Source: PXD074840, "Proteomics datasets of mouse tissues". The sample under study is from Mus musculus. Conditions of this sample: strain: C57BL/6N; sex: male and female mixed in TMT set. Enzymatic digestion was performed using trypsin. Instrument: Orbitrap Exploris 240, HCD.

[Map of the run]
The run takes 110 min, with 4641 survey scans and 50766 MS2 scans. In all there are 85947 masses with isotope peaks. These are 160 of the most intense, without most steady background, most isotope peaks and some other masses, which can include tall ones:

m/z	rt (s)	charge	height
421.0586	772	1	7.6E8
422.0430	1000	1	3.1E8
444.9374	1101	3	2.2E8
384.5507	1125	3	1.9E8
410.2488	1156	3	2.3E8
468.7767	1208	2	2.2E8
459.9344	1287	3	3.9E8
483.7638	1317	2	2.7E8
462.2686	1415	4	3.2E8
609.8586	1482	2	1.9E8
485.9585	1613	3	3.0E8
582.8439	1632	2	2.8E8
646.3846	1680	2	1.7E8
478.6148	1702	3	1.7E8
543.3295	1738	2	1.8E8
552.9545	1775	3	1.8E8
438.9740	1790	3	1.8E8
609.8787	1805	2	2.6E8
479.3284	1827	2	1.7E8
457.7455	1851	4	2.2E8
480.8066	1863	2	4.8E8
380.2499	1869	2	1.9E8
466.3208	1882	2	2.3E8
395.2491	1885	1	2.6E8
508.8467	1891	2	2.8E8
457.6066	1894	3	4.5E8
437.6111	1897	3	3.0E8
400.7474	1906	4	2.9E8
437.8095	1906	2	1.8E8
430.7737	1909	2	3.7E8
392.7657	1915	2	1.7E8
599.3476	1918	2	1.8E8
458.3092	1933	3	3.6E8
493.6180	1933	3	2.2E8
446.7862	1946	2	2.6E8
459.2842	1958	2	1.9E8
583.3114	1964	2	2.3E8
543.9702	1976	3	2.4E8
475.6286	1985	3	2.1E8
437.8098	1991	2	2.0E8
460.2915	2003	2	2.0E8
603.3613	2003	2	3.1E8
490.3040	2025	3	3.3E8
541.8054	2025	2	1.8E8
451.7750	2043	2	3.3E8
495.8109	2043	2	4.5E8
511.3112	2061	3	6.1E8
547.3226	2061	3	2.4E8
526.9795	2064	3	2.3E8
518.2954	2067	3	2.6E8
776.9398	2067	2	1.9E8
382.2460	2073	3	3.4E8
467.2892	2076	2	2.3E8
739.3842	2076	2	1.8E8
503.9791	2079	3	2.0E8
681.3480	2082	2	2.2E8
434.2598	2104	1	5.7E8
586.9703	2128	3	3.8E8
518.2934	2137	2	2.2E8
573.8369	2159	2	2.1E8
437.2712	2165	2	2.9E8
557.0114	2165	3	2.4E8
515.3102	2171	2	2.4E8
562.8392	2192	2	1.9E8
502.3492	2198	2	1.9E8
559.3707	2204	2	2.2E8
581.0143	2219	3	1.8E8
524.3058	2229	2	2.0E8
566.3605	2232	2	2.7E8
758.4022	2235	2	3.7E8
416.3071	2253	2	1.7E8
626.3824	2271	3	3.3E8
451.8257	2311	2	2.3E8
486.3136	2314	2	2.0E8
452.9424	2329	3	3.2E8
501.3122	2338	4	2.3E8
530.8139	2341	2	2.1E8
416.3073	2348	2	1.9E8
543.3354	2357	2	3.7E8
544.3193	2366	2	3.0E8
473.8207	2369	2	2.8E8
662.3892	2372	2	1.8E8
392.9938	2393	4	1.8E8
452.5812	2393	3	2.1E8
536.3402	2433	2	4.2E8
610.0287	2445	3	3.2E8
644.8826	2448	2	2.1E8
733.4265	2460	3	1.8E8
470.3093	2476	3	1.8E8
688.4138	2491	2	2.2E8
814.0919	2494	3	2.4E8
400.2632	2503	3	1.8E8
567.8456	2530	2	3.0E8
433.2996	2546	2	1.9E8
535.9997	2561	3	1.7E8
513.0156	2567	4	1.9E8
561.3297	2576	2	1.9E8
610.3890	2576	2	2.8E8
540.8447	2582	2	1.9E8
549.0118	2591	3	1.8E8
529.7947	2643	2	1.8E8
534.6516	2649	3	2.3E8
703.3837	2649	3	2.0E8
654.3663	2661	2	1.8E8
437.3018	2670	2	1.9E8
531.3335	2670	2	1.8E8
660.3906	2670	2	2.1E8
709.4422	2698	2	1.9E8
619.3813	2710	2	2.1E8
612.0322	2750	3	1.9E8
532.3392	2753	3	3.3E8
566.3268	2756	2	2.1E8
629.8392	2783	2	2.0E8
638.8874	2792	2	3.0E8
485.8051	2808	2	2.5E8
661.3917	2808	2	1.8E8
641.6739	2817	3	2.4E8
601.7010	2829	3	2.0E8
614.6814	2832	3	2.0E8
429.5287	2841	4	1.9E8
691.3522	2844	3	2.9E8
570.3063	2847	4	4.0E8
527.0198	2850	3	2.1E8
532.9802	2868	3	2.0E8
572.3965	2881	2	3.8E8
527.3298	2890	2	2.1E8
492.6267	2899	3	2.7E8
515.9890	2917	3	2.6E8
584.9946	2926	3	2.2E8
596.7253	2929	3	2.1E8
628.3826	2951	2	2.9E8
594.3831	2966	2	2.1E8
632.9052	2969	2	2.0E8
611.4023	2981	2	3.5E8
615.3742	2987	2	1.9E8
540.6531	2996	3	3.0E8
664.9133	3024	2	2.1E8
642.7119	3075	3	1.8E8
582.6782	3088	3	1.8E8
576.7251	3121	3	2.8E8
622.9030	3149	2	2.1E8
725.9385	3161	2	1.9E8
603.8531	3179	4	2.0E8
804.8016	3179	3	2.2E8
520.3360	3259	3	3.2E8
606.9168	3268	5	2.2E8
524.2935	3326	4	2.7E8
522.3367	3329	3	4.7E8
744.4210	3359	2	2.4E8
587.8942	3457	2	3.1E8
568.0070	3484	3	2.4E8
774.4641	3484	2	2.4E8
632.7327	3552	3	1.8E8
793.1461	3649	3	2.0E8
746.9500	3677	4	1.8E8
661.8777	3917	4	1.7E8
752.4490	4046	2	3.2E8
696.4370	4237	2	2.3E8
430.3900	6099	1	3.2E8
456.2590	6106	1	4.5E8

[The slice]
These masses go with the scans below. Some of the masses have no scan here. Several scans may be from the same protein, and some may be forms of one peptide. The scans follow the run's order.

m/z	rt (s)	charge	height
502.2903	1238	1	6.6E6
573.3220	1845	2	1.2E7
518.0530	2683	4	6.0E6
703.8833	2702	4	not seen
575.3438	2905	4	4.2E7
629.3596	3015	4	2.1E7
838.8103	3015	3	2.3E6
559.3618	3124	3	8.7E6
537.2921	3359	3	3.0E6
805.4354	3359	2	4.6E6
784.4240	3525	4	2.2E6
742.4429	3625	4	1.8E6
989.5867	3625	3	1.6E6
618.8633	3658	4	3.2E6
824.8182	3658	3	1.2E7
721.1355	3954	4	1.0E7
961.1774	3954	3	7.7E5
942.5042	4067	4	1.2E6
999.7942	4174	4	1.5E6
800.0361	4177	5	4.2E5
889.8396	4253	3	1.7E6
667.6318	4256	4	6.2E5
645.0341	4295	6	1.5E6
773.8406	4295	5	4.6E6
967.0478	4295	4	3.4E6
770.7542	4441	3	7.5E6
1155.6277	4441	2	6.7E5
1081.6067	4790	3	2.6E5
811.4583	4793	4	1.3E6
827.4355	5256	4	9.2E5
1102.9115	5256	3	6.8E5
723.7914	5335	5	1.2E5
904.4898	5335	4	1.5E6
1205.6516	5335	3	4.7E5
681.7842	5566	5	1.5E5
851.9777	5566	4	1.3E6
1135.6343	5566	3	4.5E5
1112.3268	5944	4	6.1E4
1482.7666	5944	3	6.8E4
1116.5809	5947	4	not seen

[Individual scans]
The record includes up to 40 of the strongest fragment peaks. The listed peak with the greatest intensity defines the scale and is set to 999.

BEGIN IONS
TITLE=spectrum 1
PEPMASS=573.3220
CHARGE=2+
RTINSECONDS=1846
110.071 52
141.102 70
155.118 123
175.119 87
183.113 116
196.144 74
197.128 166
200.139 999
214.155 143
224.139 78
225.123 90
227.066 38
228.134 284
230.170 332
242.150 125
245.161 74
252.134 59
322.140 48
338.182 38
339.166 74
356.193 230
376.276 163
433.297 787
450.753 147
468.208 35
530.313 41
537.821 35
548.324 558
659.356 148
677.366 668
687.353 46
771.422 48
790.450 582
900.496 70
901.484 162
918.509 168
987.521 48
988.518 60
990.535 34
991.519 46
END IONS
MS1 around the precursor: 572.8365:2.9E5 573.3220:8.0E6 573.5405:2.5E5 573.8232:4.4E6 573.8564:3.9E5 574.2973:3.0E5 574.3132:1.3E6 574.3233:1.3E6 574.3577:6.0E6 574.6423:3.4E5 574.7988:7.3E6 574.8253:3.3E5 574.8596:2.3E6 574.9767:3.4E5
Sequence: NIQLEDGK(tmt)
P(correct): 99%
Assignments:
a2: 200.139
y2: 433.297
y4: 677.366
y5: 790.450
y3: 548.324
intact tag: 230.170
b2: 228.134
b3: 356.193
y6: 918.509
y1: 376.276
y6-NH3: 901.484
y4-H2O: 659.356
y6-H2O++: 450.753
internal-IQ-CO: 214.155
internal-IQ: 242.150
b3-NH3: 339.166
y6-H2O: 900.496
y3-H2O: 530.313
b3-H2O: 338.182

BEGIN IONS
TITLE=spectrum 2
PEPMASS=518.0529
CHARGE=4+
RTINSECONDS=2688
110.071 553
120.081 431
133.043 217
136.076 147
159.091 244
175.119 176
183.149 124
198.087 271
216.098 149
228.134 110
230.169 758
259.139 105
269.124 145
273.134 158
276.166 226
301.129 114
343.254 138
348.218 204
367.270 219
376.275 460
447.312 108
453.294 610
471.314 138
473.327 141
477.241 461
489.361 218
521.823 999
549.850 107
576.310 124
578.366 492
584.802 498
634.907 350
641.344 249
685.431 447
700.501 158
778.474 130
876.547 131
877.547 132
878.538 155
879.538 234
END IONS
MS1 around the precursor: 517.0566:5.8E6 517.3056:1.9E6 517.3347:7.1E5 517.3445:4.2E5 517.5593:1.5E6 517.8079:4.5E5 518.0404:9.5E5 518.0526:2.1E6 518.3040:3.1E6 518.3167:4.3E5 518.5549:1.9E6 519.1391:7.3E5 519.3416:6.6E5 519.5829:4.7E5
Sequence: GASAINWTLIHGDK(tmt)K(tmt)
P(correct): 99%
Assignments:
y5++: 521.823
intact tag: 230.169
y4++: 453.294
H immonium: 110.071
y6++: 578.366
y1: 376.275
y8++: 685.431
y7++: 634.907
b3-H2O: 198.087
W immonium: 159.091
y2++: 367.270
y5+++: 348.218
internal-NW-CO: 273.134
b3: 216.098
b4-H2O: 269.124
y9++: 778.474
internal-NW: 301.129
internal-IN: 228.134

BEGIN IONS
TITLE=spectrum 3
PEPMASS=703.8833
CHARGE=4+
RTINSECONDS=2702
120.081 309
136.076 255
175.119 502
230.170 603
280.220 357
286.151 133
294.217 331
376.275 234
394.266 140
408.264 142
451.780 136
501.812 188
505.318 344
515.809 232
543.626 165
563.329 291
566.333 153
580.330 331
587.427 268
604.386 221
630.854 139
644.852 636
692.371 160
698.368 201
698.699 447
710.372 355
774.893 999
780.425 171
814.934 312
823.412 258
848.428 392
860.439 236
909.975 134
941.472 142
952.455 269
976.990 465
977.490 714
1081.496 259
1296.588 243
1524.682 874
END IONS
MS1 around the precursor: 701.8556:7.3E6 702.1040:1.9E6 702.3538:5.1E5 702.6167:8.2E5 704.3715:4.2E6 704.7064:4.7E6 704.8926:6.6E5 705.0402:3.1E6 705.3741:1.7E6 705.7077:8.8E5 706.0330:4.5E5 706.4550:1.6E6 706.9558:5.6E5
Sequence: (tmt)-K(tmt)LRGEDGESEC(cam)VINYVEK(tmt)
P(correct): 90%
Assignments:
intact tag: 230.170
y2: 505.318
b1++: 294.217
b1: 587.427
Y immonium: 136.076
b11++: 860.439
y1: 376.275
y3: 604.386
b10++: 780.425
b12++: 909.975
Probably co-isolated: (tmt)-K(tmt)PMSQEEMEFIQR (3+), giving y1 175.119, y4 563.329, y5 692.371, y6 823.412, y7 952.455, y8 1081.496, y10 1296.588, y12 1524.682

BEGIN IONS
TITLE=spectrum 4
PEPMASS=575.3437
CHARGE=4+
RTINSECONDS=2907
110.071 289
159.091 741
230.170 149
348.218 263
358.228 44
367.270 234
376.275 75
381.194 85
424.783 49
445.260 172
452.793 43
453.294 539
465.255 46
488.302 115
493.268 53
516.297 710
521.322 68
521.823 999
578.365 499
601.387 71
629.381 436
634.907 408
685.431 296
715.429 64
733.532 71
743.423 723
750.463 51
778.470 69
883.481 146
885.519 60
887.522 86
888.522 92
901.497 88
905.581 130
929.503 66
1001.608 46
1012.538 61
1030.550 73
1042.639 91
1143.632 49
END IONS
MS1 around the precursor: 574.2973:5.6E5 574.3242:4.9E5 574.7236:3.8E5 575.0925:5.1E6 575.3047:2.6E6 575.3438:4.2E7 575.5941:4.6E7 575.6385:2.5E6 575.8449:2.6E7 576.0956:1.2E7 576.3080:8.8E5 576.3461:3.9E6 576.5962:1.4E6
Against scan 2, this peptide measures about 229.16 Da heavier. Recurring here: scan 2's y2++, y4++, y5++, y5+++, y6++, y7++, y8++ and y9++. Shifted by that mass: scan 2's b3 to 445.260.
Sequence: (tmt)-GASAINWTLIHGDK(tmt)K(tmt)
P(correct): 99%
Assignments:
y5++: 521.823
W immonium: 159.091
b6: 743.423
b4: 516.297
y4++: 453.294
y6++: 578.365
b5: 629.381
y7++: 634.907
y8++: 685.431
H immonium: 110.071
y5+++: 348.218
y2++: 367.270
b3: 445.260
intact tag: 230.170
y4: 905.581
a4: 488.302
y5: 1042.639
y1: 376.275
b8: 1030.550
a5: 601.387
y2: 733.532
y9++: 778.470
b7: 929.503
a6: 715.429
b8-H2O: 1012.538
b9: 1143.632
y3++: 424.783
b2: 358.228

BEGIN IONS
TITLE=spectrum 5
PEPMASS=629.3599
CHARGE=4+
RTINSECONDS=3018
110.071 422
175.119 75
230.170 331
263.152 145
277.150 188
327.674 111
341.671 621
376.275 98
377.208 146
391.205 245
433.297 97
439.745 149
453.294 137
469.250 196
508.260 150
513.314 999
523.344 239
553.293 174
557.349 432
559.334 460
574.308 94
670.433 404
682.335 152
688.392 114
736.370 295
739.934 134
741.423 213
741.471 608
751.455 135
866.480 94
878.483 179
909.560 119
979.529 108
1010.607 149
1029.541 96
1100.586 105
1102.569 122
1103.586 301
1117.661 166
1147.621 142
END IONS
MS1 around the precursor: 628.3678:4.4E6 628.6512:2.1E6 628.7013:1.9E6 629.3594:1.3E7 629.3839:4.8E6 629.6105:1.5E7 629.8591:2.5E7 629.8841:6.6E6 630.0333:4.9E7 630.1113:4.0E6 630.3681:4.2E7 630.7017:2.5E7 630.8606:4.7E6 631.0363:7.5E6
Sequence: (tmt)-EGHEVVGVFTIPDK(tmt)DGK(tmt)
P(correct): 99%
Assignments:
b4++: 341.671
y6++: 559.334
H immonium: 110.071
intact tag: 230.170
b5++: 391.205
b7++: 469.250
b3++: 277.150
b3: 553.293
y6: 1117.661
b4: 682.335
y4++: 453.294
y9++: 739.934
y1: 376.275
y2: 433.297
Probably co-isolated: (tmt)-VVEIAPATHLDPQLR (3+), giving y1 175.119, y4 513.314, b3 557.349, b4 670.433, y6 741.423, b5 741.471, y7 878.483, b7 909.560, y8 979.529, b8 1010.607, y10 1147.621

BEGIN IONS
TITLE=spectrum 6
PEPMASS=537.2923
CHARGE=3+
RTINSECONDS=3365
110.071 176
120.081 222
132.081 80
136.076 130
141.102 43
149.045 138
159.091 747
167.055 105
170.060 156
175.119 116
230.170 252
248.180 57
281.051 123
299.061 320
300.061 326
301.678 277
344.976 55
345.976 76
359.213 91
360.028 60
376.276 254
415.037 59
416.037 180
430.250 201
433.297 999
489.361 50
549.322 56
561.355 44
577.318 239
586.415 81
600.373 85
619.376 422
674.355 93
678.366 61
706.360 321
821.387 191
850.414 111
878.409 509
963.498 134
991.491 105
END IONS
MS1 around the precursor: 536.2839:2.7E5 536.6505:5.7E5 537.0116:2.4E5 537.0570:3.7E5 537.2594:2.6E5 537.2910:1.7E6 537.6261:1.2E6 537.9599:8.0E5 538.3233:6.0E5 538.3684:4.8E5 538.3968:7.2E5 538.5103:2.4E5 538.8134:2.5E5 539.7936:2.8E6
Sequence: (tmt)-EAFEN(deam)GLWGK(tmt)
P(correct): 99%
Assignments:
y2: 433.297
W immonium: 159.091
b6: 878.409
y3: 619.376
b4: 706.360
y3-NH3++: 301.678
y1: 376.276
intact tag: 230.170
b3: 577.318
F immonium: 120.081
b2: 430.250
b5: 821.387
a7: 963.498
a6: 850.414
b7: 991.491
b1: 359.213
a4: 678.366
a3: 549.322

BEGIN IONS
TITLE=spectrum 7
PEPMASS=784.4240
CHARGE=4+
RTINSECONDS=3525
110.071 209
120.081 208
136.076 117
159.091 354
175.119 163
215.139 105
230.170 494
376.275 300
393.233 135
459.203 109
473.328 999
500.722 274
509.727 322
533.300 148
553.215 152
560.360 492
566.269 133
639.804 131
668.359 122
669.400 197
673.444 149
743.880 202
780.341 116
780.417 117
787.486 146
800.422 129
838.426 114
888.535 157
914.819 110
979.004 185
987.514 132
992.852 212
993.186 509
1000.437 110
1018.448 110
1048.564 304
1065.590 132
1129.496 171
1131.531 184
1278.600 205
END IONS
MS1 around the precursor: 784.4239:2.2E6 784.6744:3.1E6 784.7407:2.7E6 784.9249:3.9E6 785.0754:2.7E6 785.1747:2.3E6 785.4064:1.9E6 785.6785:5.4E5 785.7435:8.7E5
Sequence: (tmt)-YFAGWC(cam)DK(tmt)IQGATIPINQARPNR
P(correct): 90%
Assignments:
intact tag: 230.170
W immonium: 159.091
y9-NH3: 1048.564
F immonium: 120.081
b8++: 743.880
y16+++: 669.400
b13++: 979.004
b7: 1129.496
y1: 175.119
y9++: 533.300
b1: 393.233
y9: 1065.590
b9++: 800.422
b4: 668.359
Y immonium: 136.076
y7-NH3: 838.426
y22+++: 914.819

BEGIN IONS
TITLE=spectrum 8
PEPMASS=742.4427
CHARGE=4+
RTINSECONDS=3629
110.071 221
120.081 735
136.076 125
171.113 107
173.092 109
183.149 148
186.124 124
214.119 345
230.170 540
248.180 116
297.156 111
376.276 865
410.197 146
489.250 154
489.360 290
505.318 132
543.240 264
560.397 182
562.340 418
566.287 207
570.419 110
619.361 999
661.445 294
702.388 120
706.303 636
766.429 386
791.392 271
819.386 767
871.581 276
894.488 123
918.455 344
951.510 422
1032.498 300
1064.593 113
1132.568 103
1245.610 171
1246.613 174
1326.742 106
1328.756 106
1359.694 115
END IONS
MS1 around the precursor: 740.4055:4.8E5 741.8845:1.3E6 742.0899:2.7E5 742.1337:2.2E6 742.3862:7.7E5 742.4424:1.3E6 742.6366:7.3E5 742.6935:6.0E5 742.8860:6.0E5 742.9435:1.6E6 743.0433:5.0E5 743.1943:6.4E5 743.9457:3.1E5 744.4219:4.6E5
Sequence: TAAC(cam)LAAGNTVVIK(tmt)PAQVTPLTALK(tmt)
P(correct): 90%
Assignments:
y1: 376.276
intact tag: 230.170
y4: 661.445
y2: 489.360
y6: 871.581
y3: 560.397
b2: 173.092

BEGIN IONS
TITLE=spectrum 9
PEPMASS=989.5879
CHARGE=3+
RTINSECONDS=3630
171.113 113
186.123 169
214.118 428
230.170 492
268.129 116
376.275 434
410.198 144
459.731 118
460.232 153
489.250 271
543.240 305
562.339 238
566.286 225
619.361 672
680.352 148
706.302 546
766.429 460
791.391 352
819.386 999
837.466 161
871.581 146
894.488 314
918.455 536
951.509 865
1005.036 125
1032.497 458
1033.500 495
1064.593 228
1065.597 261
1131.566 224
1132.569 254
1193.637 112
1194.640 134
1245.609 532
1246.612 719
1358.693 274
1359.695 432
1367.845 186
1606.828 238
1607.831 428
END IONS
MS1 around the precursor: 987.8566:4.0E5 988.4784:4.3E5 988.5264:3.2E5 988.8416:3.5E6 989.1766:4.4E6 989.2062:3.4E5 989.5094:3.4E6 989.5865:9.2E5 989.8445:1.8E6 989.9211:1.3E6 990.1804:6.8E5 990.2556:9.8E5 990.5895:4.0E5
Sequence: TAAC(cam)LAAGNTVVIK(tmt)PAQVTPLTALK(tmt)
P(correct): 60%
Also possible: something else (prob. 40%)
Assignments:
intact tag: 230.170
y1: 376.275
y11: 1367.845
y6: 871.581

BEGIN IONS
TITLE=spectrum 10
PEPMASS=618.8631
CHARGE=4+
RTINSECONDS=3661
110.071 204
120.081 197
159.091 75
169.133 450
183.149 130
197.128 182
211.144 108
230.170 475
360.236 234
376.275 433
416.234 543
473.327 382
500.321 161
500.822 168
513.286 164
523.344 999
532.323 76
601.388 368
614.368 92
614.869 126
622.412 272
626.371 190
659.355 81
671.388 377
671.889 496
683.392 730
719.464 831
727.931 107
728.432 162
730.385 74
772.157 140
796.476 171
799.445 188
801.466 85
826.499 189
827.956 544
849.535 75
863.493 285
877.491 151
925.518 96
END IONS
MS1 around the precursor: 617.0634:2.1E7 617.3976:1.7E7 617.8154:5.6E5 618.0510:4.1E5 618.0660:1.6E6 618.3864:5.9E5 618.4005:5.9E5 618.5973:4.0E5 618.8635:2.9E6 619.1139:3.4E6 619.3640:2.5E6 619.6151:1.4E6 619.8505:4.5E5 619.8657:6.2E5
Sequence: (tmt)-ADPLGLEAEK(tmt)DGVPVFK(tmt)
P(correct): 99%
Assignments:
y2: 523.344
y4: 719.464
b5: 683.392
b12++: 827.956
b2: 416.234
intact tag: 230.170
internal-VP-CO: 169.133
y1: 376.275
y3: 622.412
y4++: 360.236
F immonium: 120.081
b4: 626.371
b11++: 799.445
internal-VP: 197.128
b6: 796.476
b3: 513.286
b13++: 877.491
internal-PL-CO: 183.149
internal-PL: 211.144
b7: 925.518
internal-EK(tmt)DG: 659.355

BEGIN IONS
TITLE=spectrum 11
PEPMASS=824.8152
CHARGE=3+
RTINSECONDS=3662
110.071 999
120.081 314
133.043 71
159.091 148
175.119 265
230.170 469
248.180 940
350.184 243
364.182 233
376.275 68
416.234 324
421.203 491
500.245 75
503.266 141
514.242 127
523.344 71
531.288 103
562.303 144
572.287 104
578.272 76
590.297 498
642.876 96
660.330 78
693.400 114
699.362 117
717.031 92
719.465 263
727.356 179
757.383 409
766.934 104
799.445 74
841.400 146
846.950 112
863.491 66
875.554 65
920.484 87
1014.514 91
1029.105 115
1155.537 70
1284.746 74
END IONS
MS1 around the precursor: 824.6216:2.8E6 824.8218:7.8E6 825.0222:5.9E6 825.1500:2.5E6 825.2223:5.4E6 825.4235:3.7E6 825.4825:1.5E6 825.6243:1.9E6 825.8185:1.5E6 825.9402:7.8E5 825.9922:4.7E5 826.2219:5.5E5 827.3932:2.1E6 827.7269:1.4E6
The same neutral mass as scan 10, at another charge and at about the same time. Shared peaks include scan 10's b2, b11++, y1, y2 and y4.
Sequence: (tmt)-ADPLGLEAEK(tmt)DGVPVFK(tmt)
P(correct): 90%
Assignments:
intact tag: 230.170
b2: 416.234
F immonium: 120.081
y4: 719.465
y15++: 1029.105
b11++: 799.445
y2: 523.344
y1: 376.275
y6: 875.554

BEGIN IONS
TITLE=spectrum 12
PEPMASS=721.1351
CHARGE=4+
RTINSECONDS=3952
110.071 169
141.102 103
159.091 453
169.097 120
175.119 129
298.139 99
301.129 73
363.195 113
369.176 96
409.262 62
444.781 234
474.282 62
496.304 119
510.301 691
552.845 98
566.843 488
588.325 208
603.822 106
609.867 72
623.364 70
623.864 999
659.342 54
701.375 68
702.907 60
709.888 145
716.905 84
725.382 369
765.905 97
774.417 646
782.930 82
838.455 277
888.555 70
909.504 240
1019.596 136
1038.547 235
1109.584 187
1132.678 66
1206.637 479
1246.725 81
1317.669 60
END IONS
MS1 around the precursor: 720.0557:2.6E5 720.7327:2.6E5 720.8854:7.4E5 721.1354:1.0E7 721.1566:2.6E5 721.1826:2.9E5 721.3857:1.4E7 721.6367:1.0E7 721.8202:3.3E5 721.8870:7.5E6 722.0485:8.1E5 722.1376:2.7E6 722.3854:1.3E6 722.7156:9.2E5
Sequence: (tmt)-K(tmt)ETAMINWDQPAEAIHNWIR
P(correct): 99%
Assignments:
b7++: 623.864
b5++: 510.301
b9++: 774.417
b6++: 566.843
y10: 1206.637
W immonium: 159.091
y5: 725.382
y7: 909.504
y8: 1038.547
b4++: 444.781
y4: 588.325
y9: 1109.584
H immonium: 110.071
b5: 1019.596
y1: 175.119
internal-PA: 169.097
y5++: 363.195
y10++: 603.822
internal-PA-CO: 141.102
internal-PAE: 298.139
b9-NH3++: 765.905
internal-PAEA: 369.176
b8++: 716.905
b7: 1246.725
internal-NW: 301.129
b4: 888.555
b6: 1132.678
y3: 474.282
b3++: 409.262
y11-NH3: 1317.669
y11-NH3++: 659.342

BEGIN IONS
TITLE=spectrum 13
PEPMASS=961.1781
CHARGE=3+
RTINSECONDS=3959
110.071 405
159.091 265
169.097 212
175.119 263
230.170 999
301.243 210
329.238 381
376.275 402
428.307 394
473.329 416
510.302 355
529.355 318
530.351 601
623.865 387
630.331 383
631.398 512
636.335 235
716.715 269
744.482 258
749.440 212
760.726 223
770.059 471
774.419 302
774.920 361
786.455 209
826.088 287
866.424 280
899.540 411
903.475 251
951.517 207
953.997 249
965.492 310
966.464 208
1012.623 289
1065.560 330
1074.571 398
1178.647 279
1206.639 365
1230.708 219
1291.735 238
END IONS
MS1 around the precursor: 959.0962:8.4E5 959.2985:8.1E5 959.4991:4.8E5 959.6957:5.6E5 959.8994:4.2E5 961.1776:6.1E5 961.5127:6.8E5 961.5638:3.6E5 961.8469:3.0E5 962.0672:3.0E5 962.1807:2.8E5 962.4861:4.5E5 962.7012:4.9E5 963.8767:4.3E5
Same neutral mass as scan 12, in a different charge state and at about the same time. Recurring here: scan 12's b5++, b7++, b9++, y1 and y10.
Sequence: (tmt)-K(tmt)ETAMINWDQPAEAIHNWIR
P(correct): 90%
Assignments:
intact tag: 230.170
H immonium: 110.071
b7++: 623.865
y10: 1206.639
b9++ M+1: 774.920
b5++: 510.302
b9++: 774.419
y14-H2O++: 866.424
W immonium: 159.091
y1: 175.119

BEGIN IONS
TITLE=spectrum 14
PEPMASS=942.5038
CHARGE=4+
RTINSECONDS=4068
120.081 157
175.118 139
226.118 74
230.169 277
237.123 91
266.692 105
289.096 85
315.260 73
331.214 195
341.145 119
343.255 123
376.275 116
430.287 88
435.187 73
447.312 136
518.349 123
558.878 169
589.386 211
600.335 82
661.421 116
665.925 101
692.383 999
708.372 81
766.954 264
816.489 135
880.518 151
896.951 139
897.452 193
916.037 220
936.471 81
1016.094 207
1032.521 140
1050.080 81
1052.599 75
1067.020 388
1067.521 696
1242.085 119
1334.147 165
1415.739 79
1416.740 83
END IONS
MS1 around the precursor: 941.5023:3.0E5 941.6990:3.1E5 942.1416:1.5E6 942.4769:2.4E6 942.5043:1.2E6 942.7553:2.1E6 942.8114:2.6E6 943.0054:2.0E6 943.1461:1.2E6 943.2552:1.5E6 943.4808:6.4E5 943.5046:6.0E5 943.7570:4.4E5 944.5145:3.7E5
Sequence: TYSTINPTDGSVIC(cam)QVSLAQVSDVDK(tmt)AVAAAK(tmt)
P(correct): 90%
Assignments:
intact tag: 230.169
y11++: 766.954
y14++: 916.037
y4: 589.386
y16++: 1016.094
y7++: 558.878
y13++: 880.518
y2: 447.312
y12++: 816.489
y3: 518.349
y1: 376.275
y9++: 665.925
a2: 237.123
y2-NH3: 430.287
b4-H2O: 435.187

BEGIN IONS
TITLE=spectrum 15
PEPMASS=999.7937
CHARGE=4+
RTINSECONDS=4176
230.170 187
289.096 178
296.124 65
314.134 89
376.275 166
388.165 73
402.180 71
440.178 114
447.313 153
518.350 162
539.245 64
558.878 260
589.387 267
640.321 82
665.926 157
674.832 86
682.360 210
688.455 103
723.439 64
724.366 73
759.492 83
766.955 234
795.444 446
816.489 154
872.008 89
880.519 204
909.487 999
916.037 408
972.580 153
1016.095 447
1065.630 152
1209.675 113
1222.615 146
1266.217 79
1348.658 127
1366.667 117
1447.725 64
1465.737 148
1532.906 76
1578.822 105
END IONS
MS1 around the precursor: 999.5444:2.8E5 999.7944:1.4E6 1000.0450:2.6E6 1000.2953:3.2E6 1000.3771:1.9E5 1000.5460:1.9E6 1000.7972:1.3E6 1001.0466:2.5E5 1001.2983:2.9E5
Relative to scan 14, this peptide measures about 229.16 Da heavier. Recurring here: that scan's y4, y7++, y9++, y11++, y12++, y13++, y14++ and y16++.
Sequence: (tmt)-TYSTINPTDGSVIC(cam)QVSLAQVSDVDK(tmt)AVAAAK(tmt)
P(correct): 99%
Assignments:
b6: 909.487
y16++: 1016.095
b5: 795.444
y14++: 916.037
y4: 589.387
y7++: 558.878
y11++: 766.955
b4: 682.360
y13++: 880.519
intact tag: 230.170
internal-C(cam)Q: 289.096
y1: 376.275
y3: 518.350
y9++: 665.926
y12++: 816.489
y2: 447.313
y15++: 972.580
y17++: 1065.630
b12: 1465.737
b9: 1222.615
b11-H2O: 1348.658
b11: 1366.667
y19++: 1209.675
b13: 1578.822
y5: 688.455
y13-NH3++: 872.008
internal-PTD: 314.134
y6: 759.492
y20++: 1266.217
y11: 1532.906
internal-C(cam)QV: 388.165
internal-IC(cam)Q: 402.180
internal-PTD-H2O: 296.124
b12-H2O: 1447.725
y10++: 723.439

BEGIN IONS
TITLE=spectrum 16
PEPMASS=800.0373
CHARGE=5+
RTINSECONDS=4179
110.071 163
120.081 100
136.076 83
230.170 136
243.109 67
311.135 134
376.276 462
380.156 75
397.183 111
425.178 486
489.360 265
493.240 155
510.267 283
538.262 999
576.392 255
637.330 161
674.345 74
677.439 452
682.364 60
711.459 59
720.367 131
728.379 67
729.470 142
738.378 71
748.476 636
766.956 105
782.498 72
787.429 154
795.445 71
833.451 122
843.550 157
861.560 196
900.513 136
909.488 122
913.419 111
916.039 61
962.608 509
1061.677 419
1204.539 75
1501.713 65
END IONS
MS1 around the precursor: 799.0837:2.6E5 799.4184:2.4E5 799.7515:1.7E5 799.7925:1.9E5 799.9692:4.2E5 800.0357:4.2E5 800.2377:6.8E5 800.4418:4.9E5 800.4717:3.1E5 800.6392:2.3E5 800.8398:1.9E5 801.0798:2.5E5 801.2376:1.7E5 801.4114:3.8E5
The same neutral mass as scan 15, in a different charge state and at about the same time. The peaks in common include scan 15's b4, b5, b6, y1, y11++ and y14++.
Sequence: (tmt)-TYSTINPTDGSVIC(cam)QVSLAQVSDVDK(tmt)AVAAAK(tmt)
P(correct): 60%
Also possible: something else (prob. 40%)
Assignments:
y1: 376.276
intact tag: 230.170
b6: 909.488
y11++: 766.956
Y immonium: 136.076
b5: 795.445
y14++: 916.039
b4: 682.364

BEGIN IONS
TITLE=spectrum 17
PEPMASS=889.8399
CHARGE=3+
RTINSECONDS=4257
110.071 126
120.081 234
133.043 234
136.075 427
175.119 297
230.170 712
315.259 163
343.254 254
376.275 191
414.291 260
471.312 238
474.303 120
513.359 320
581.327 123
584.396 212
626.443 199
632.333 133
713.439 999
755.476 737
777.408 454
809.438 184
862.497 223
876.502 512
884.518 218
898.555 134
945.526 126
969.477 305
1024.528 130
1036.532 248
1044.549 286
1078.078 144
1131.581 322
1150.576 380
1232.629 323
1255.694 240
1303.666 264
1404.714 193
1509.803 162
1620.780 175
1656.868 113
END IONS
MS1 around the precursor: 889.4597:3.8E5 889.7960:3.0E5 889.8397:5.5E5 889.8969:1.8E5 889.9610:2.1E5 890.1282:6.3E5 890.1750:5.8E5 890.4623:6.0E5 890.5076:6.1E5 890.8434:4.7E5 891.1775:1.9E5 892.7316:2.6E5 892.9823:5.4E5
Sequence: (tmt)-IAVIGQSLFGQEVYC(cam)QLRK(tmt)
P(correct): 90%
Assignments:
intact tag: 230.170
Y immonium: 136.075
b3: 513.359
b2: 414.291
b1: 343.254
C(cam) immonium: 133.043
F immonium: 120.081
b4: 626.443
y1: 376.275
a1: 315.259
y10: 1509.803
y16++: 1078.078
b7: 898.555
y11: 1656.868

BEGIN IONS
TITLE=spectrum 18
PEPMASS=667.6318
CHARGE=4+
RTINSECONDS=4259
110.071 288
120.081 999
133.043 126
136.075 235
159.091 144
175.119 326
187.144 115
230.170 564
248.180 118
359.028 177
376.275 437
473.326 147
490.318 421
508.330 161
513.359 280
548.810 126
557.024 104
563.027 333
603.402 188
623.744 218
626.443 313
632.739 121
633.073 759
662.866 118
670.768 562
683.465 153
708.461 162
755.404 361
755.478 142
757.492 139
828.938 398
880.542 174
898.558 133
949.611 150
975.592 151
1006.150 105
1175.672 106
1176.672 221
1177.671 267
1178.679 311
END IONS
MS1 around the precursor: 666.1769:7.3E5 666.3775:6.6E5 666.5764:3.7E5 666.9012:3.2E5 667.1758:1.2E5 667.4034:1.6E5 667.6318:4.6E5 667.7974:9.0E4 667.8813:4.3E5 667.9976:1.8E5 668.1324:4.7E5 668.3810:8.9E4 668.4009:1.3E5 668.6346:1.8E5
Same neutral mass as scan 17, at another charge and at about the same time. Recurring here: scan 17's b3, b4, b7 and y1.
Sequence: (tmt)-IAVIGQSLFGQEVYC(cam)QLRK(tmt)
P(correct): 99%
Assignments:
F immonium: 120.081
intact tag: 230.170
y1: 376.275
y11++: 828.938
y10++: 755.404
b4: 626.443
b3: 513.359
Y immonium: 136.075
b7-H2O: 880.542
b5: 683.465
b7: 898.558
y6++: 548.810
C(cam) immonium: 133.043
y8++: 662.866

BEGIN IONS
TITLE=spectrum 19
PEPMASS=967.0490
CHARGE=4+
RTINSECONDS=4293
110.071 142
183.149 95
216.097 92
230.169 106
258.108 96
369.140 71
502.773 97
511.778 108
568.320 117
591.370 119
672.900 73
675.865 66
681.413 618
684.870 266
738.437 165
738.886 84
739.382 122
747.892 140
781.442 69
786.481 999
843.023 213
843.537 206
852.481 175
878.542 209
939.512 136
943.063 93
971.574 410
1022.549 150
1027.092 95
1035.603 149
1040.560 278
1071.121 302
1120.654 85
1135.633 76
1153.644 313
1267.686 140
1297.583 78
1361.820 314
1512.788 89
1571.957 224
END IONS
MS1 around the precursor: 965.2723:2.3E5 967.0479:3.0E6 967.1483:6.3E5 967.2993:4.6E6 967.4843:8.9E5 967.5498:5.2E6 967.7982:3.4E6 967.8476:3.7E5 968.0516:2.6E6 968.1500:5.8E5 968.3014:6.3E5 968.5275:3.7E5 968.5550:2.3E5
Sequence: (tmt)-LTFFNSTLNTSGLVAQGEALPIPGAHRPGLVTK(tmt)
P(correct): 99%
Assignments:
y13++: 786.481
y11++: 681.413
y17++: 971.574
y11: 1361.820
b8: 1153.644
y19++: 1071.121
b7: 1040.560
y13: 1571.957
y14++: 843.023
y15++: 878.542
b5: 852.481
b4: 738.437
b7-H2O: 1022.549
y18++: 1035.603
H immonium: 110.071
b9: 1267.686
b6: 939.512
b3: 591.370
intact tag: 230.169
internal-GEA: 258.108
y18-NH3++: 1027.092
y16++: 943.063
internal-NT: 216.097
b12: 1512.788
y20++: 1120.654
b8-H2O: 1135.633
y11-NH3++: 672.900

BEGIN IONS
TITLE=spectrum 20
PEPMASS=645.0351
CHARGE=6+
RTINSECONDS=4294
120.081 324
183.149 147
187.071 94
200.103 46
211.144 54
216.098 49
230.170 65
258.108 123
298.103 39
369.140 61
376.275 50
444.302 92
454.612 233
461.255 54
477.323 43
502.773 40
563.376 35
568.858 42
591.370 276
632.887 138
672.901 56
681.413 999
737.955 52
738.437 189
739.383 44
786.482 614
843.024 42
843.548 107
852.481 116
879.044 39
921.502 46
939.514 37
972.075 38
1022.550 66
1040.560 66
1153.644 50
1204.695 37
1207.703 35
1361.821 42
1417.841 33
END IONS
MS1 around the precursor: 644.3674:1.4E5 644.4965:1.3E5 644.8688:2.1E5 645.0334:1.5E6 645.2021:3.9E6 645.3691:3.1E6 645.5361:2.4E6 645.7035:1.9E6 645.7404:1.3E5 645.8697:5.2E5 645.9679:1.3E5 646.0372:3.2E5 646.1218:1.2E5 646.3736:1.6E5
The same neutral mass as scan 19, in a different charge state and at about the same time. Shared peaks include that scan's b5, b6, b7, b8, y11, y11++, y13++ and y14++.
Sequence: (tmt)-LTFFNSTLNTSGLVAQGEALPIPGAHRPGLVTK(tmt)
P(correct): 99%
Assignments:
y11++: 681.413
y13++: 786.482
F immonium: 120.081
b3: 591.370
y11+++: 454.612
b4: 738.437
internal-LP-CO: 183.149
y10++: 632.887
internal-GEA: 258.108
b5: 852.481
y6: 843.548
internal-GE: 187.071
b2: 444.302
b7-H2O: 1022.550
b7: 1040.560
intact tag: 230.170
y11-NH3++: 672.901
internal-LP: 211.144
y12++: 737.955
y1: 376.275
b8: 1153.644
internal-NT: 216.098
internal-AQ: 200.103
b6-H2O: 921.502
y2: 477.323
y14++: 843.024
y11: 1361.821
y8++: 568.858
b6: 939.514
a3: 563.376

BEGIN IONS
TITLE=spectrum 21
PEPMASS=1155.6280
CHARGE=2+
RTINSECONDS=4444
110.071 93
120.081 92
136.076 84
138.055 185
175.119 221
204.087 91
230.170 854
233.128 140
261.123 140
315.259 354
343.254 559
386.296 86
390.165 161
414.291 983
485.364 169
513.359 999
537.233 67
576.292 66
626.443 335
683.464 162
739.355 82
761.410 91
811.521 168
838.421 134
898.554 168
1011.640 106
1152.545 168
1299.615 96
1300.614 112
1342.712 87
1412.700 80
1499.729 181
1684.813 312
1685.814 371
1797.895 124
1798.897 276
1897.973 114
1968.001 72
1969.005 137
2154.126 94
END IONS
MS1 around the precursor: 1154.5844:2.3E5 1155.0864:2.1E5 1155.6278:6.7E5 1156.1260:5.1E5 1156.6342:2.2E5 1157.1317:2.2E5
Compared with scan 17, this peptide measures about 357.26 Da lighter. Recurring here: that scan's b1, b2, b3, b4 and b7. Moved by the same mass: scan 17's y10 to 1152.545 (y9 here), y11 to 1299.615 (y10 here).
Sequence: (tmt)-IAVIGQSLFGQEVYC(cam)QLR
P(correct): 99%
Assignments:
b3: 513.359
b2: 414.291
intact tag: 230.170
b1: 343.254
y14 M+1: 1685.814
a1: 315.259
b4: 626.443
y14: 1684.813
y1: 175.119
y12: 1499.729
a3: 485.364
b6: 811.521
b7: 898.554
y9: 1152.545
b5: 683.464
y17 M+1: 1969.005
y6: 838.421
y15: 1797.895
y10 M+1: 1300.614
b8: 1011.640
y10: 1299.615
F immonium: 120.081
a2: 386.296
Y immonium: 136.076
y5: 739.355
y11: 1412.700
y17: 1968.001
y4: 576.292

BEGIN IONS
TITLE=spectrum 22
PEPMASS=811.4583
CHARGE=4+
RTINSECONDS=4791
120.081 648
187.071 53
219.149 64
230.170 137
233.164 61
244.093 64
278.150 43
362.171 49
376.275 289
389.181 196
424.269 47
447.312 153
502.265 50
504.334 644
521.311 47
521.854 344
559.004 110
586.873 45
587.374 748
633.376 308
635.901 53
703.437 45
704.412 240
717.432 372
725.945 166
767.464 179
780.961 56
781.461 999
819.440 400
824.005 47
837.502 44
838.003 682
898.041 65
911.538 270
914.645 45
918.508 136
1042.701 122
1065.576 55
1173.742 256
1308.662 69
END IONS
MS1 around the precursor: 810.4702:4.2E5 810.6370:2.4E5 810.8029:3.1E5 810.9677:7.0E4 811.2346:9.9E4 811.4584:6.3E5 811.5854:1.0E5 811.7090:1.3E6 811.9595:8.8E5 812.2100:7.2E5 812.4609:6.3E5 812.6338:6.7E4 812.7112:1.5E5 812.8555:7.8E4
Sequence: (tmt)-K(tmt)LTLQMPYQLFIGGEFVDAEGAK(tmt)
P(correct): 99%
Assignments:
b9++: 781.461
b6++: 587.374
b10++: 838.003
F immonium: 120.081
y3: 504.334
y6: 819.440
b8++: 717.432
b5++: 521.854
y4: 633.376
y1: 376.275
b11++: 911.538
b6: 1173.742
y5: 704.412
internal-PYQ: 389.181
y2: 447.312
intact tag: 230.170
y7: 918.508
b5: 1042.701
y11: 1308.662
internal-GGE: 244.093
y8: 1065.576
b7++: 635.901
internal-GE: 187.071
internal-PYQL: 502.265
internal-FVD: 362.171
b4: 914.645

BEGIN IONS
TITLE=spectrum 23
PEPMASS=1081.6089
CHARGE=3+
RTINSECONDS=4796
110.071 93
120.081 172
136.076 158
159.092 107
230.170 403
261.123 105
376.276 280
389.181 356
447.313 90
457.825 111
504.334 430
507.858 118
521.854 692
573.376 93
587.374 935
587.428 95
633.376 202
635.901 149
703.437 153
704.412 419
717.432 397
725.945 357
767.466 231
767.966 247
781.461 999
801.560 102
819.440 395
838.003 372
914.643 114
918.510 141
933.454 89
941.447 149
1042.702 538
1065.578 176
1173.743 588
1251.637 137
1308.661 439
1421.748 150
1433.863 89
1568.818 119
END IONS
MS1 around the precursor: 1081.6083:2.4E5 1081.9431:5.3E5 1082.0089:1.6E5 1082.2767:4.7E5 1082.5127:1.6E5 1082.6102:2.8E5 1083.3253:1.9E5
Same neutral mass as scan 22, at another charge and at about the same time. The peaks in common include scan 22's y2, y3, y4, y5, y6, y7, y8 and y11.
Sequence: (tmt)-K(tmt)LTLQMPYQLFIGGEFVDAEGAK(tmt)
P(correct): 99%
Assignments:
b9++: 781.461
b6++: 587.374
b5++: 521.854
b6: 1173.743
b5: 1042.702
y11: 1308.661
y3: 504.334
y5: 704.412
intact tag: 230.170
b8++: 717.432
y6: 819.440
b10++: 838.003
internal-PYQ: 389.181
y1: 376.276
y4: 633.376
y8: 1065.578
F immonium: 120.081
Y immonium: 136.076
y12: 1421.748
b7++: 635.901
y7: 918.510
y10: 1251.637
y13: 1568.818
b4: 914.643
b4++: 457.825
internal-PY: 261.123
b3: 801.560
b1: 587.428
y2: 447.313
b8: 1433.863

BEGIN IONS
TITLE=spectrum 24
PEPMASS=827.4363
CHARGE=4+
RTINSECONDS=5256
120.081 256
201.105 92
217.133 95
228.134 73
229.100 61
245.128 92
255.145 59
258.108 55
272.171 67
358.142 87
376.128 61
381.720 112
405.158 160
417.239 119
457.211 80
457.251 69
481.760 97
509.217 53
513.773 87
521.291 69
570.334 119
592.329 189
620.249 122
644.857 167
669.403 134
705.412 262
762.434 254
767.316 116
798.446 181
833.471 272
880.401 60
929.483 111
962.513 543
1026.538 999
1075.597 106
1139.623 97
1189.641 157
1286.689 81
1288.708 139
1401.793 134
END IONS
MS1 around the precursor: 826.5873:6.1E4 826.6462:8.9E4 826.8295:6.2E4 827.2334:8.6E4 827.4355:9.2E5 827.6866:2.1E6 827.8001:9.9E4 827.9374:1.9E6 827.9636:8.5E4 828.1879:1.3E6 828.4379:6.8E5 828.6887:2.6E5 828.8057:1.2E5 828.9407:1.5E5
Sequence: (tmt)-YQALGAELNVLPFC(cam)SQFIPMEVINAPR
P(correct): 99%
Assignments:
y9: 1026.538
b7: 962.513
b6: 833.471
b4: 705.412
F immonium: 120.081
b5: 762.434
b3: 592.329
y7: 798.446
internal-PFC(cam): 405.158
b9: 1189.641
b10: 1288.708
b11: 1401.793
y6: 669.403
internal-PFC(cam)SQ: 620.249
y5: 570.334
internal-PFC(cam)SQF: 767.316
y8: 929.483
b8: 1075.597
y10: 1139.623
internal-PF-CO: 217.133
internal-PM-CO: 201.105
internal-PF: 245.128
y9++: 513.773
internal-PME: 358.142
y11: 1286.689
internal-PMEV: 457.211
internal-LN: 228.134
y4: 457.251
b2: 521.291
y2: 272.171
internal-C(cam)SQ: 376.128
internal-PM: 229.100
y2-NH3: 255.145
internal-GAE: 258.108

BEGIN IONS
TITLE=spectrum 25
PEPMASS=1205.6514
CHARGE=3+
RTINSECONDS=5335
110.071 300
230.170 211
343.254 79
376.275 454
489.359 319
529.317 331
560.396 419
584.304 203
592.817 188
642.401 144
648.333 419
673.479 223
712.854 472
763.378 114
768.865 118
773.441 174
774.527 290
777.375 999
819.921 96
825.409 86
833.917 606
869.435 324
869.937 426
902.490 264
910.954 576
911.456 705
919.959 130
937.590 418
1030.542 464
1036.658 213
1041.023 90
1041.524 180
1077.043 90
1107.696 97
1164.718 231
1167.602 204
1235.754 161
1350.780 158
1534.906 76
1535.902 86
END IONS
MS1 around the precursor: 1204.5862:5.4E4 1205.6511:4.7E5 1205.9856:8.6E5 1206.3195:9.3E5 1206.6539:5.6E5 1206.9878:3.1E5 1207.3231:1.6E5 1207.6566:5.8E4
Sequence: (tmt)-LADLMEQHQEELATIEALDAGAVYTLALK(tmt)
P(correct): 99%
Assignments:
b11++: 777.375
b14-H2O++ M+1: 911.456
b12++: 833.917
b14-H2O++: 910.954
b10++: 712.854
b7: 1030.542
y1: 376.275
b13++ M+1: 869.937
b9++: 648.333
y3: 560.396
y6: 937.590
b3: 529.317
b13++: 869.435
y2: 489.359
H immonium: 110.071
y5: 774.527
b6: 902.490
y9: 1164.718
y4: 673.479
y7: 1036.658
intact tag: 230.170
b8: 1167.602
b8++: 584.304
b16++ M+1: 1041.524
b5: 773.441
y10: 1235.754
y11: 1350.780
b4: 642.401
b14++: 919.959
b11-NH3++: 768.865
y8: 1107.696
b16++: 1041.023
b12-NH3++: 825.409
y13 M+1: 1535.902
b1: 343.254
y13: 1534.906

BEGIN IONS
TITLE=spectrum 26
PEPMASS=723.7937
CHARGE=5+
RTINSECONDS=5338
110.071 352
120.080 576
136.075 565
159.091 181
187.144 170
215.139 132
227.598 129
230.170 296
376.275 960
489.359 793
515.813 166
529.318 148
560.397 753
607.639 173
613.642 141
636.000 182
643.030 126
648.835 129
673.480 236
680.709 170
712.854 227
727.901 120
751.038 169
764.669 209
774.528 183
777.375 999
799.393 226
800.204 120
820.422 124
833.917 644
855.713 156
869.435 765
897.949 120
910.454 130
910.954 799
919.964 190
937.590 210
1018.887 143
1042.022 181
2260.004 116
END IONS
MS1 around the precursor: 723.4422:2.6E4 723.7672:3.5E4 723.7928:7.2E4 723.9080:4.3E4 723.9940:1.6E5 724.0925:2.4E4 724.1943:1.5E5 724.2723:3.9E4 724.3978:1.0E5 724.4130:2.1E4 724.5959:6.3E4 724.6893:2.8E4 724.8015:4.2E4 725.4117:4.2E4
Same neutral mass as scan 25, in a different charge state and at about the same time. The peaks in common include that scan's b13++, b14++, y1, y2, y3, y4, y5 and y6.
Sequence: (tmt)-LADLMEQHQEELATIEALDAGAVYTLALK(tmt)
P(correct): 90%
Assignments:
b11++: 777.375
y1: 376.275
b14-H2O++: 910.954
y2: 489.359
b13++: 869.435
y3: 560.397
b12++: 833.917
Y immonium: 136.075
H immonium: 110.071
intact tag: 230.170
y4: 673.480
b10++: 712.854
y6: 937.590
b14++: 919.964
y5: 774.528
internal-TI-CO: 187.144
b3: 529.318
internal-TI: 215.139

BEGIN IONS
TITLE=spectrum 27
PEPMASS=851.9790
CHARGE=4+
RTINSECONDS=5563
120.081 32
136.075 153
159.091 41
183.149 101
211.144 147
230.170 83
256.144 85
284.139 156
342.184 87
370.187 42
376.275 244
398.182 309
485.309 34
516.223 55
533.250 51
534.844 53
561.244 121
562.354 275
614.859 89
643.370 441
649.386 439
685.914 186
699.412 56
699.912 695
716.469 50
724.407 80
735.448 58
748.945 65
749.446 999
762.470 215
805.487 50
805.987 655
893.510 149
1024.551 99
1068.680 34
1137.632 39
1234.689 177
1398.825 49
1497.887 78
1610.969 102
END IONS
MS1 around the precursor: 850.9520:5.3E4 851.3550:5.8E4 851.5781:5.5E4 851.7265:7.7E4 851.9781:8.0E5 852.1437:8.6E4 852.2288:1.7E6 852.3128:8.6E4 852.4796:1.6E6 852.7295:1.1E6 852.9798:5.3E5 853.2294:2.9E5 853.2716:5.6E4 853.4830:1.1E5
Sequence: (tmt)-K(tmt)EPVGVC(cam)GIVIPWNYPLMMLSWK(tmt)
P(correct): 99%
Assignments:
b10++: 749.446
b9++: 699.912
b11++: 805.987
b8++: 643.370
y3: 649.386
internal-PWN: 398.182
y2: 562.354
y1: 376.275
y4: 762.470
y8: 1234.689
internal-PW: 284.139
Y immonium: 136.075
y5: 893.510
internal-IP: 211.144
internal-PWNY: 561.244
b11: 1610.969
internal-IP-CO: 183.149
y6: 1024.551
b7++: 614.859
internal-PLM: 342.184
internal-PW-CO: 256.144
intact tag: 230.170
b10: 1497.887
b6++: 534.844
b2: 716.469
b9: 1398.825
W immonium: 159.091
y7: 1137.632
b5++: 485.309
b6: 1068.680

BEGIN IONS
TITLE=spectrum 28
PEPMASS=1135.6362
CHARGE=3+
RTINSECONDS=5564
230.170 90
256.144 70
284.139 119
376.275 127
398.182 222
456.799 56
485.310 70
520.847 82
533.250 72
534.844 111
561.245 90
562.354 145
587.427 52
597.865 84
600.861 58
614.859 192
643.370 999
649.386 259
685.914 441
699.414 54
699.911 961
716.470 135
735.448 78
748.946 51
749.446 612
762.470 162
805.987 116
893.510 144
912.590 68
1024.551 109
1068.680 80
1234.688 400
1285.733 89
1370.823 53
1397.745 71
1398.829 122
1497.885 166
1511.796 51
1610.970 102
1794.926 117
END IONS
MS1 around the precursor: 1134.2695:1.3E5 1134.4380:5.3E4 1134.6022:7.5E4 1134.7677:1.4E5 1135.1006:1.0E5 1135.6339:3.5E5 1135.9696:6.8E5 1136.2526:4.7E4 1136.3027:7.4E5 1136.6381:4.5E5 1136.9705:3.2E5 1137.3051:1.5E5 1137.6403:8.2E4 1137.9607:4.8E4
The same neutral mass as scan 27, in a different charge state and at about the same time. Shared peaks include that scan's b11++, y1, y2, y3, y4, y5, y6 and y8.
Sequence: (tmt)-K(tmt)EPVGVC(cam)GIVIPWNYPLMMLSWK(tmt)
P(correct): 99%
Assignments:
b8++: 643.370
b9++: 699.911
b10++: 749.446
y8: 1234.688
y3: 649.386
internal-PWN: 398.182
b7++: 614.859
b10: 1497.885
y4: 762.470
y2: 562.354
y5: 893.510
b2: 716.470
y1: 376.275
internal-PW: 284.139
y12: 1794.926
b11++: 805.987
b6++: 534.844
y6: 1024.551
b11: 1610.970
internal-PWNY: 561.245
intact tag: 230.170
b8: 1285.733
b6: 1068.680
y9: 1397.745
b5++: 485.310
internal-PW-CO: 256.144
b4: 912.590
b4++: 456.799
b1: 587.427
y10: 1511.796

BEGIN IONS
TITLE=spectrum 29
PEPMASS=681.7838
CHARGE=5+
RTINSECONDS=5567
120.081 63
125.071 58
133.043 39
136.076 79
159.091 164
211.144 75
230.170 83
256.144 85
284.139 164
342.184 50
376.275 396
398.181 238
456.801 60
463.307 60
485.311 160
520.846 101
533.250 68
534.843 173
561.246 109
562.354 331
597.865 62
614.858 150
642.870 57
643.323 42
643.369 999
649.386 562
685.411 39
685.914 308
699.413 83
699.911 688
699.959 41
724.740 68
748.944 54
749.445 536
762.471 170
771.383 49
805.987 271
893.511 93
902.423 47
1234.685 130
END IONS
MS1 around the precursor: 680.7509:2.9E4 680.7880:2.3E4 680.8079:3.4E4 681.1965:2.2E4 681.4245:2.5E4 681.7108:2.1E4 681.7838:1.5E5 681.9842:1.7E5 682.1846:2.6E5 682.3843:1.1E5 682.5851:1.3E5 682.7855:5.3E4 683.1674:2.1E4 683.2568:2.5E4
The same neutral mass as scan 28, in a different charge state and at about the same time. Shared peaks include that scan's b10++, b11++, y1, y2, y3, y4, y5 and y8.
Sequence: (tmt)-K(tmt)EPVGVC(cam)GIVIPWNYPLMMLSWK(tmt)
P(correct): 99%
Assignments:
b8++: 643.369
b9++: 699.911
y3: 649.386
b10++: 749.445
y1: 376.275
y2: 562.354
b11++: 805.987
internal-PWN: 398.181
b6++: 534.843
y4: 762.471
internal-PW: 284.139
W immonium: 159.091
b5++: 485.311
b7++: 614.858
y8: 1234.685
internal-PWNY: 561.246
y5: 893.511
internal-PW-CO: 256.144
intact tag: 230.170
Y immonium: 136.076
internal-IP: 211.144
b4++: 456.801
internal-PLM: 342.184
internal-PWNYPL: 771.383
C(cam) immonium: 133.043

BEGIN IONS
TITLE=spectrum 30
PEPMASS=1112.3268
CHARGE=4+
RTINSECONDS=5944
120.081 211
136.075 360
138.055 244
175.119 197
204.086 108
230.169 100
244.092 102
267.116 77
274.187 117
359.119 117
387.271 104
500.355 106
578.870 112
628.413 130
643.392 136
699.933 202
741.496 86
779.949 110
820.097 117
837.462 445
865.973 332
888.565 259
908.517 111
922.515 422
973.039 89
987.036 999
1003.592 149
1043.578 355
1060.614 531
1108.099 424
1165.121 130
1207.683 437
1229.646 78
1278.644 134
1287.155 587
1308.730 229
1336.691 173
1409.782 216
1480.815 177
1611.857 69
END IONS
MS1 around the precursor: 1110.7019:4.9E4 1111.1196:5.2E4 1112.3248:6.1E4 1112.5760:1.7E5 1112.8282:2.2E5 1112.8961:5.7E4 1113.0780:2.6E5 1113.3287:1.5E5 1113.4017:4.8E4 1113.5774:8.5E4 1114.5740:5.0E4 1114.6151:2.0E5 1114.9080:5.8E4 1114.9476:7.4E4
Sequence: (tmt)-LVEEVK(tmt)ELC(cam)DGLELENEDVYMATTFGDFIQLLVR
P(correct): 99%
Assignments:
b13++: 987.036
b18++: 1287.155
y9: 1060.614
b10++: 837.462
y10: 1207.683
b15++: 1108.099
b12++: 922.515
Y immonium: 136.075
b14++: 1043.578
b11++: 865.973
y7: 888.565
y11: 1308.730
y12: 1409.782
F immonium: 120.081
b8++: 699.933
y1: 175.119
y13: 1480.815
b19++: 1336.691
y8: 1003.592
b7++: 643.392
b18-NH3++: 1278.644
y5: 628.413
b16++: 1165.121
y2: 274.187
internal-NED: 359.119
b6++: 578.870
b9++: 779.949
y4: 500.355
y3: 387.271
internal-EN: 244.092
intact tag: 230.169
y6: 741.496
b17++: 1229.646
y14: 1611.857

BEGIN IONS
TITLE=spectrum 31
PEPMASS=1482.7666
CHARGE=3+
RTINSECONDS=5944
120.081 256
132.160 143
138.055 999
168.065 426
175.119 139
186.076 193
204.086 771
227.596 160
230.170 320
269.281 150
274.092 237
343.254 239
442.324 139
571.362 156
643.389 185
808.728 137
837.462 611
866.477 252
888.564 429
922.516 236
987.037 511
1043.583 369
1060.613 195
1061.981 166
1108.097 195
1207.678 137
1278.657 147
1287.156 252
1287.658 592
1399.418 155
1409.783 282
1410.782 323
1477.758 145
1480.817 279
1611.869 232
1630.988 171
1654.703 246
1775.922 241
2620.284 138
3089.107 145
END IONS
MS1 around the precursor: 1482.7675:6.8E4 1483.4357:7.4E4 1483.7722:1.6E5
The same neutral mass as scan 30, at another charge and at about the same time. Shared peaks include that scan's b18++, y1, y7, y9, y10, y12, y13 and y14.
Sequence: (tmt)-LVEEVK(tmt)ELC(cam)DGLELENEDVYMATTFGDFIQLLVR
P(correct): 99%
Assignments:
b10++: 837.462
b18++ M+1: 1287.658
b13++: 987.037
y7: 888.564
b14++: 1043.583
y12 M+1: 1410.782
intact tag: 230.170
y12: 1409.783
y13: 1480.817
F immonium: 120.081
b18++: 1287.156
b1: 343.254
b12++: 922.516
y14: 1611.869
y9: 1060.613
b15++: 1108.097
b7++: 643.389
b3: 571.362
b18-NH3++: 1278.657
y1: 175.119
b2: 442.324
y10: 1207.678

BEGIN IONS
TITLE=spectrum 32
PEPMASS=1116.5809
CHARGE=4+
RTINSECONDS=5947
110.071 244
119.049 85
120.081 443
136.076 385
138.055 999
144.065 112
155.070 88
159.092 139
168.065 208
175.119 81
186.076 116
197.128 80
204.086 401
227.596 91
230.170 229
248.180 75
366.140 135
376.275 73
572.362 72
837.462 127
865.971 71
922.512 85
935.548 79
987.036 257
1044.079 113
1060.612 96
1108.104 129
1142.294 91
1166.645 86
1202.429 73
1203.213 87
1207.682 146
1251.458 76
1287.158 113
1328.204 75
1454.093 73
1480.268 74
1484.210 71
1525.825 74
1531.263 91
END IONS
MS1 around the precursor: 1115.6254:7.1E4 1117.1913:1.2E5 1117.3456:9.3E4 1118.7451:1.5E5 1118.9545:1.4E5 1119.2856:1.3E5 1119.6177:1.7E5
Sequence: (tmt)-LVEEVK(tmt)ELC(cam)DGLELENEDVYM(ox)ATTFGDFIQLLVR selected as M+1
P(correct): 90%
Assignments:
F immonium: 120.081
Y immonium: 136.076
b13++: 987.036
intact tag: 230.170
y10: 1207.682
b15++: 1108.104
b10++: 837.462
b18++: 1287.158
y9: 1060.612
b12++: 922.512
y1: 175.119
b11++: 865.971

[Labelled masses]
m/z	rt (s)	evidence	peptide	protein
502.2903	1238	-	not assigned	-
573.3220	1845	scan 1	NIQLEDGK(tmt)	Aldh1l1
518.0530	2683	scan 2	GASAINWTLIHGDK(tmt)K(tmt)	Aldh1l1
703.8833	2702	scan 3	(tmt)-K(tmt)LRGEDGESEC(cam)VINYVEK(tmt)	Aldh1l1
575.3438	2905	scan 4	(tmt)-GASAINWTLIHGDK(tmt)K(tmt)	Aldh1l1
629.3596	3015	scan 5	(tmt)-EGHEVVGVFTIPDK(tmt)DGK(tmt)	Aldh1l1
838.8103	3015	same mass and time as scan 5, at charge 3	(tmt)-EGHEVVGVFTIPDK(tmt)DGK(tmt)	Aldh1l1
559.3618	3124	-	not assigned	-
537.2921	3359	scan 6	(tmt)-EAFEN(deam)GLWGK(tmt)	Aldh1l1
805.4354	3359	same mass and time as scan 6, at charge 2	(tmt)-EAFEN(deam)GLWGK(tmt)	Aldh1l1
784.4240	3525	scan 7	(tmt)-YFAGWC(cam)DK(tmt)IQGATIPINQARPNR	Aldh1l1
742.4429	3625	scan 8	TAAC(cam)LAAGNTVVIK(tmt)PAQVTPLTALK(tmt)	Aldh1l1
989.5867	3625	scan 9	TAAC(cam)LAAGNTVVIK(tmt)PAQVTPLTALK(tmt) (uncertain)	Aldh1l1, if the peptide is right
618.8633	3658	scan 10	(tmt)-ADPLGLEAEK(tmt)DGVPVFK(tmt)	Aldh1l1
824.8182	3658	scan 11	(tmt)-ADPLGLEAEK(tmt)DGVPVFK(tmt)	Aldh1l1
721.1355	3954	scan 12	(tmt)-K(tmt)ETAMINWDQPAEAIHNWIR	Aldh1l1
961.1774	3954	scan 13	(tmt)-K(tmt)ETAMINWDQPAEAIHNWIR	Aldh1l1
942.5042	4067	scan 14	TYSTINPTDGSVIC(cam)QVSLAQVSDVDK(tmt)AVAAAK(tmt)	Aldh1l1
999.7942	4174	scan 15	(tmt)-TYSTINPTDGSVIC(cam)QVSLAQVSDVDK(tmt)AVAAAK(tmt)	Aldh1l1
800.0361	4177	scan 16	(tmt)-TYSTINPTDGSVIC(cam)QVSLAQVSDVDK(tmt)AVAAAK(tmt) (uncertain)	Aldh1l1, if the peptide is right
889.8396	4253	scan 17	(tmt)-IAVIGQSLFGQEVYC(cam)QLRK(tmt)	Aldh1l1
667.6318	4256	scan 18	(tmt)-IAVIGQSLFGQEVYC(cam)QLRK(tmt)	Aldh1l1
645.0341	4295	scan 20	(tmt)-LTFFNSTLNTSGLVAQGEALPIPGAHRPGLVTK(tmt)	Aldh1l1
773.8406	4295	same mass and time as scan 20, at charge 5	(tmt)-LTFFNSTLNTSGLVAQGEALPIPGAHRPGLVTK(tmt)	Aldh1l1
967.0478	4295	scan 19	(tmt)-LTFFNSTLNTSGLVAQGEALPIPGAHRPGLVTK(tmt)	Aldh1l1
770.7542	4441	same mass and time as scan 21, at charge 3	(tmt)-IAVIGQSLFGQEVYC(cam)QLR	Aldh1l1
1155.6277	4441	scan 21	(tmt)-IAVIGQSLFGQEVYC(cam)QLR	Aldh1l1
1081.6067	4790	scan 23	(tmt)-K(tmt)LTLQMPYQLFIGGEFVDAEGAK(tmt)	Aldh1l1
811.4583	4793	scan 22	(tmt)-K(tmt)LTLQMPYQLFIGGEFVDAEGAK(tmt)	Aldh1l1
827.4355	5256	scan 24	(tmt)-YQALGAELNVLPFC(cam)SQFIPMEVINAPR	Aldh1l1
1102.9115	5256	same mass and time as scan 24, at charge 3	(tmt)-YQALGAELNVLPFC(cam)SQFIPMEVINAPR	Aldh1l1
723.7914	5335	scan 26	(tmt)-LADLMEQHQEELATIEALDAGAVYTLALK(tmt)	Aldh1l1
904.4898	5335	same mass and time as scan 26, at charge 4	(tmt)-LADLMEQHQEELATIEALDAGAVYTLALK(tmt)	Aldh1l1
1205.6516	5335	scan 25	(tmt)-LADLMEQHQEELATIEALDAGAVYTLALK(tmt)	Aldh1l1
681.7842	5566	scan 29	(tmt)-K(tmt)EPVGVC(cam)GIVIPWNYPLMMLSWK(tmt)	Aldh1l1
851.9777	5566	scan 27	(tmt)-K(tmt)EPVGVC(cam)GIVIPWNYPLMMLSWK(tmt)	Aldh1l1
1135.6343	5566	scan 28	(tmt)-K(tmt)EPVGVC(cam)GIVIPWNYPLMMLSWK(tmt)	Aldh1l1
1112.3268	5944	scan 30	(tmt)-LVEEVK(tmt)ELC(cam)DGLELENEDVYMATTFGDFIQLLVR	Aldh1l1
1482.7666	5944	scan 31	(tmt)-LVEEVK(tmt)ELC(cam)DGLELENEDVYMATTFGDFIQLLVR	Aldh1l1
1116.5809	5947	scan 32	(tmt)-LVEEVK(tmt)ELC(cam)DGLELENEDVYM(ox)ATTFGDFIQLLVR selected as M+1	Aldh1l1

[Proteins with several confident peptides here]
- Scans 1, 2, 3, 4, 5, 6, 7, 8, 10, 11, 12, 13, 14, 15, 17, 18, 19, 20, 21, 22, 23, 24, 25, 26, 27, 28, 29, 30, 31 and 32: 18 peptides of Cytosolic 10-formyltetrahydrofolate dehydrogenase (Aldh1l1, Q8R0Y6). These scans cover residues 3-55, 73-99, 115-129, 206-225, 242-274, 291-298, 360-411, 415-479, 492-520, 532-554 and 561-608 of its 902 residues. Scans 9 and 16 may belong here too.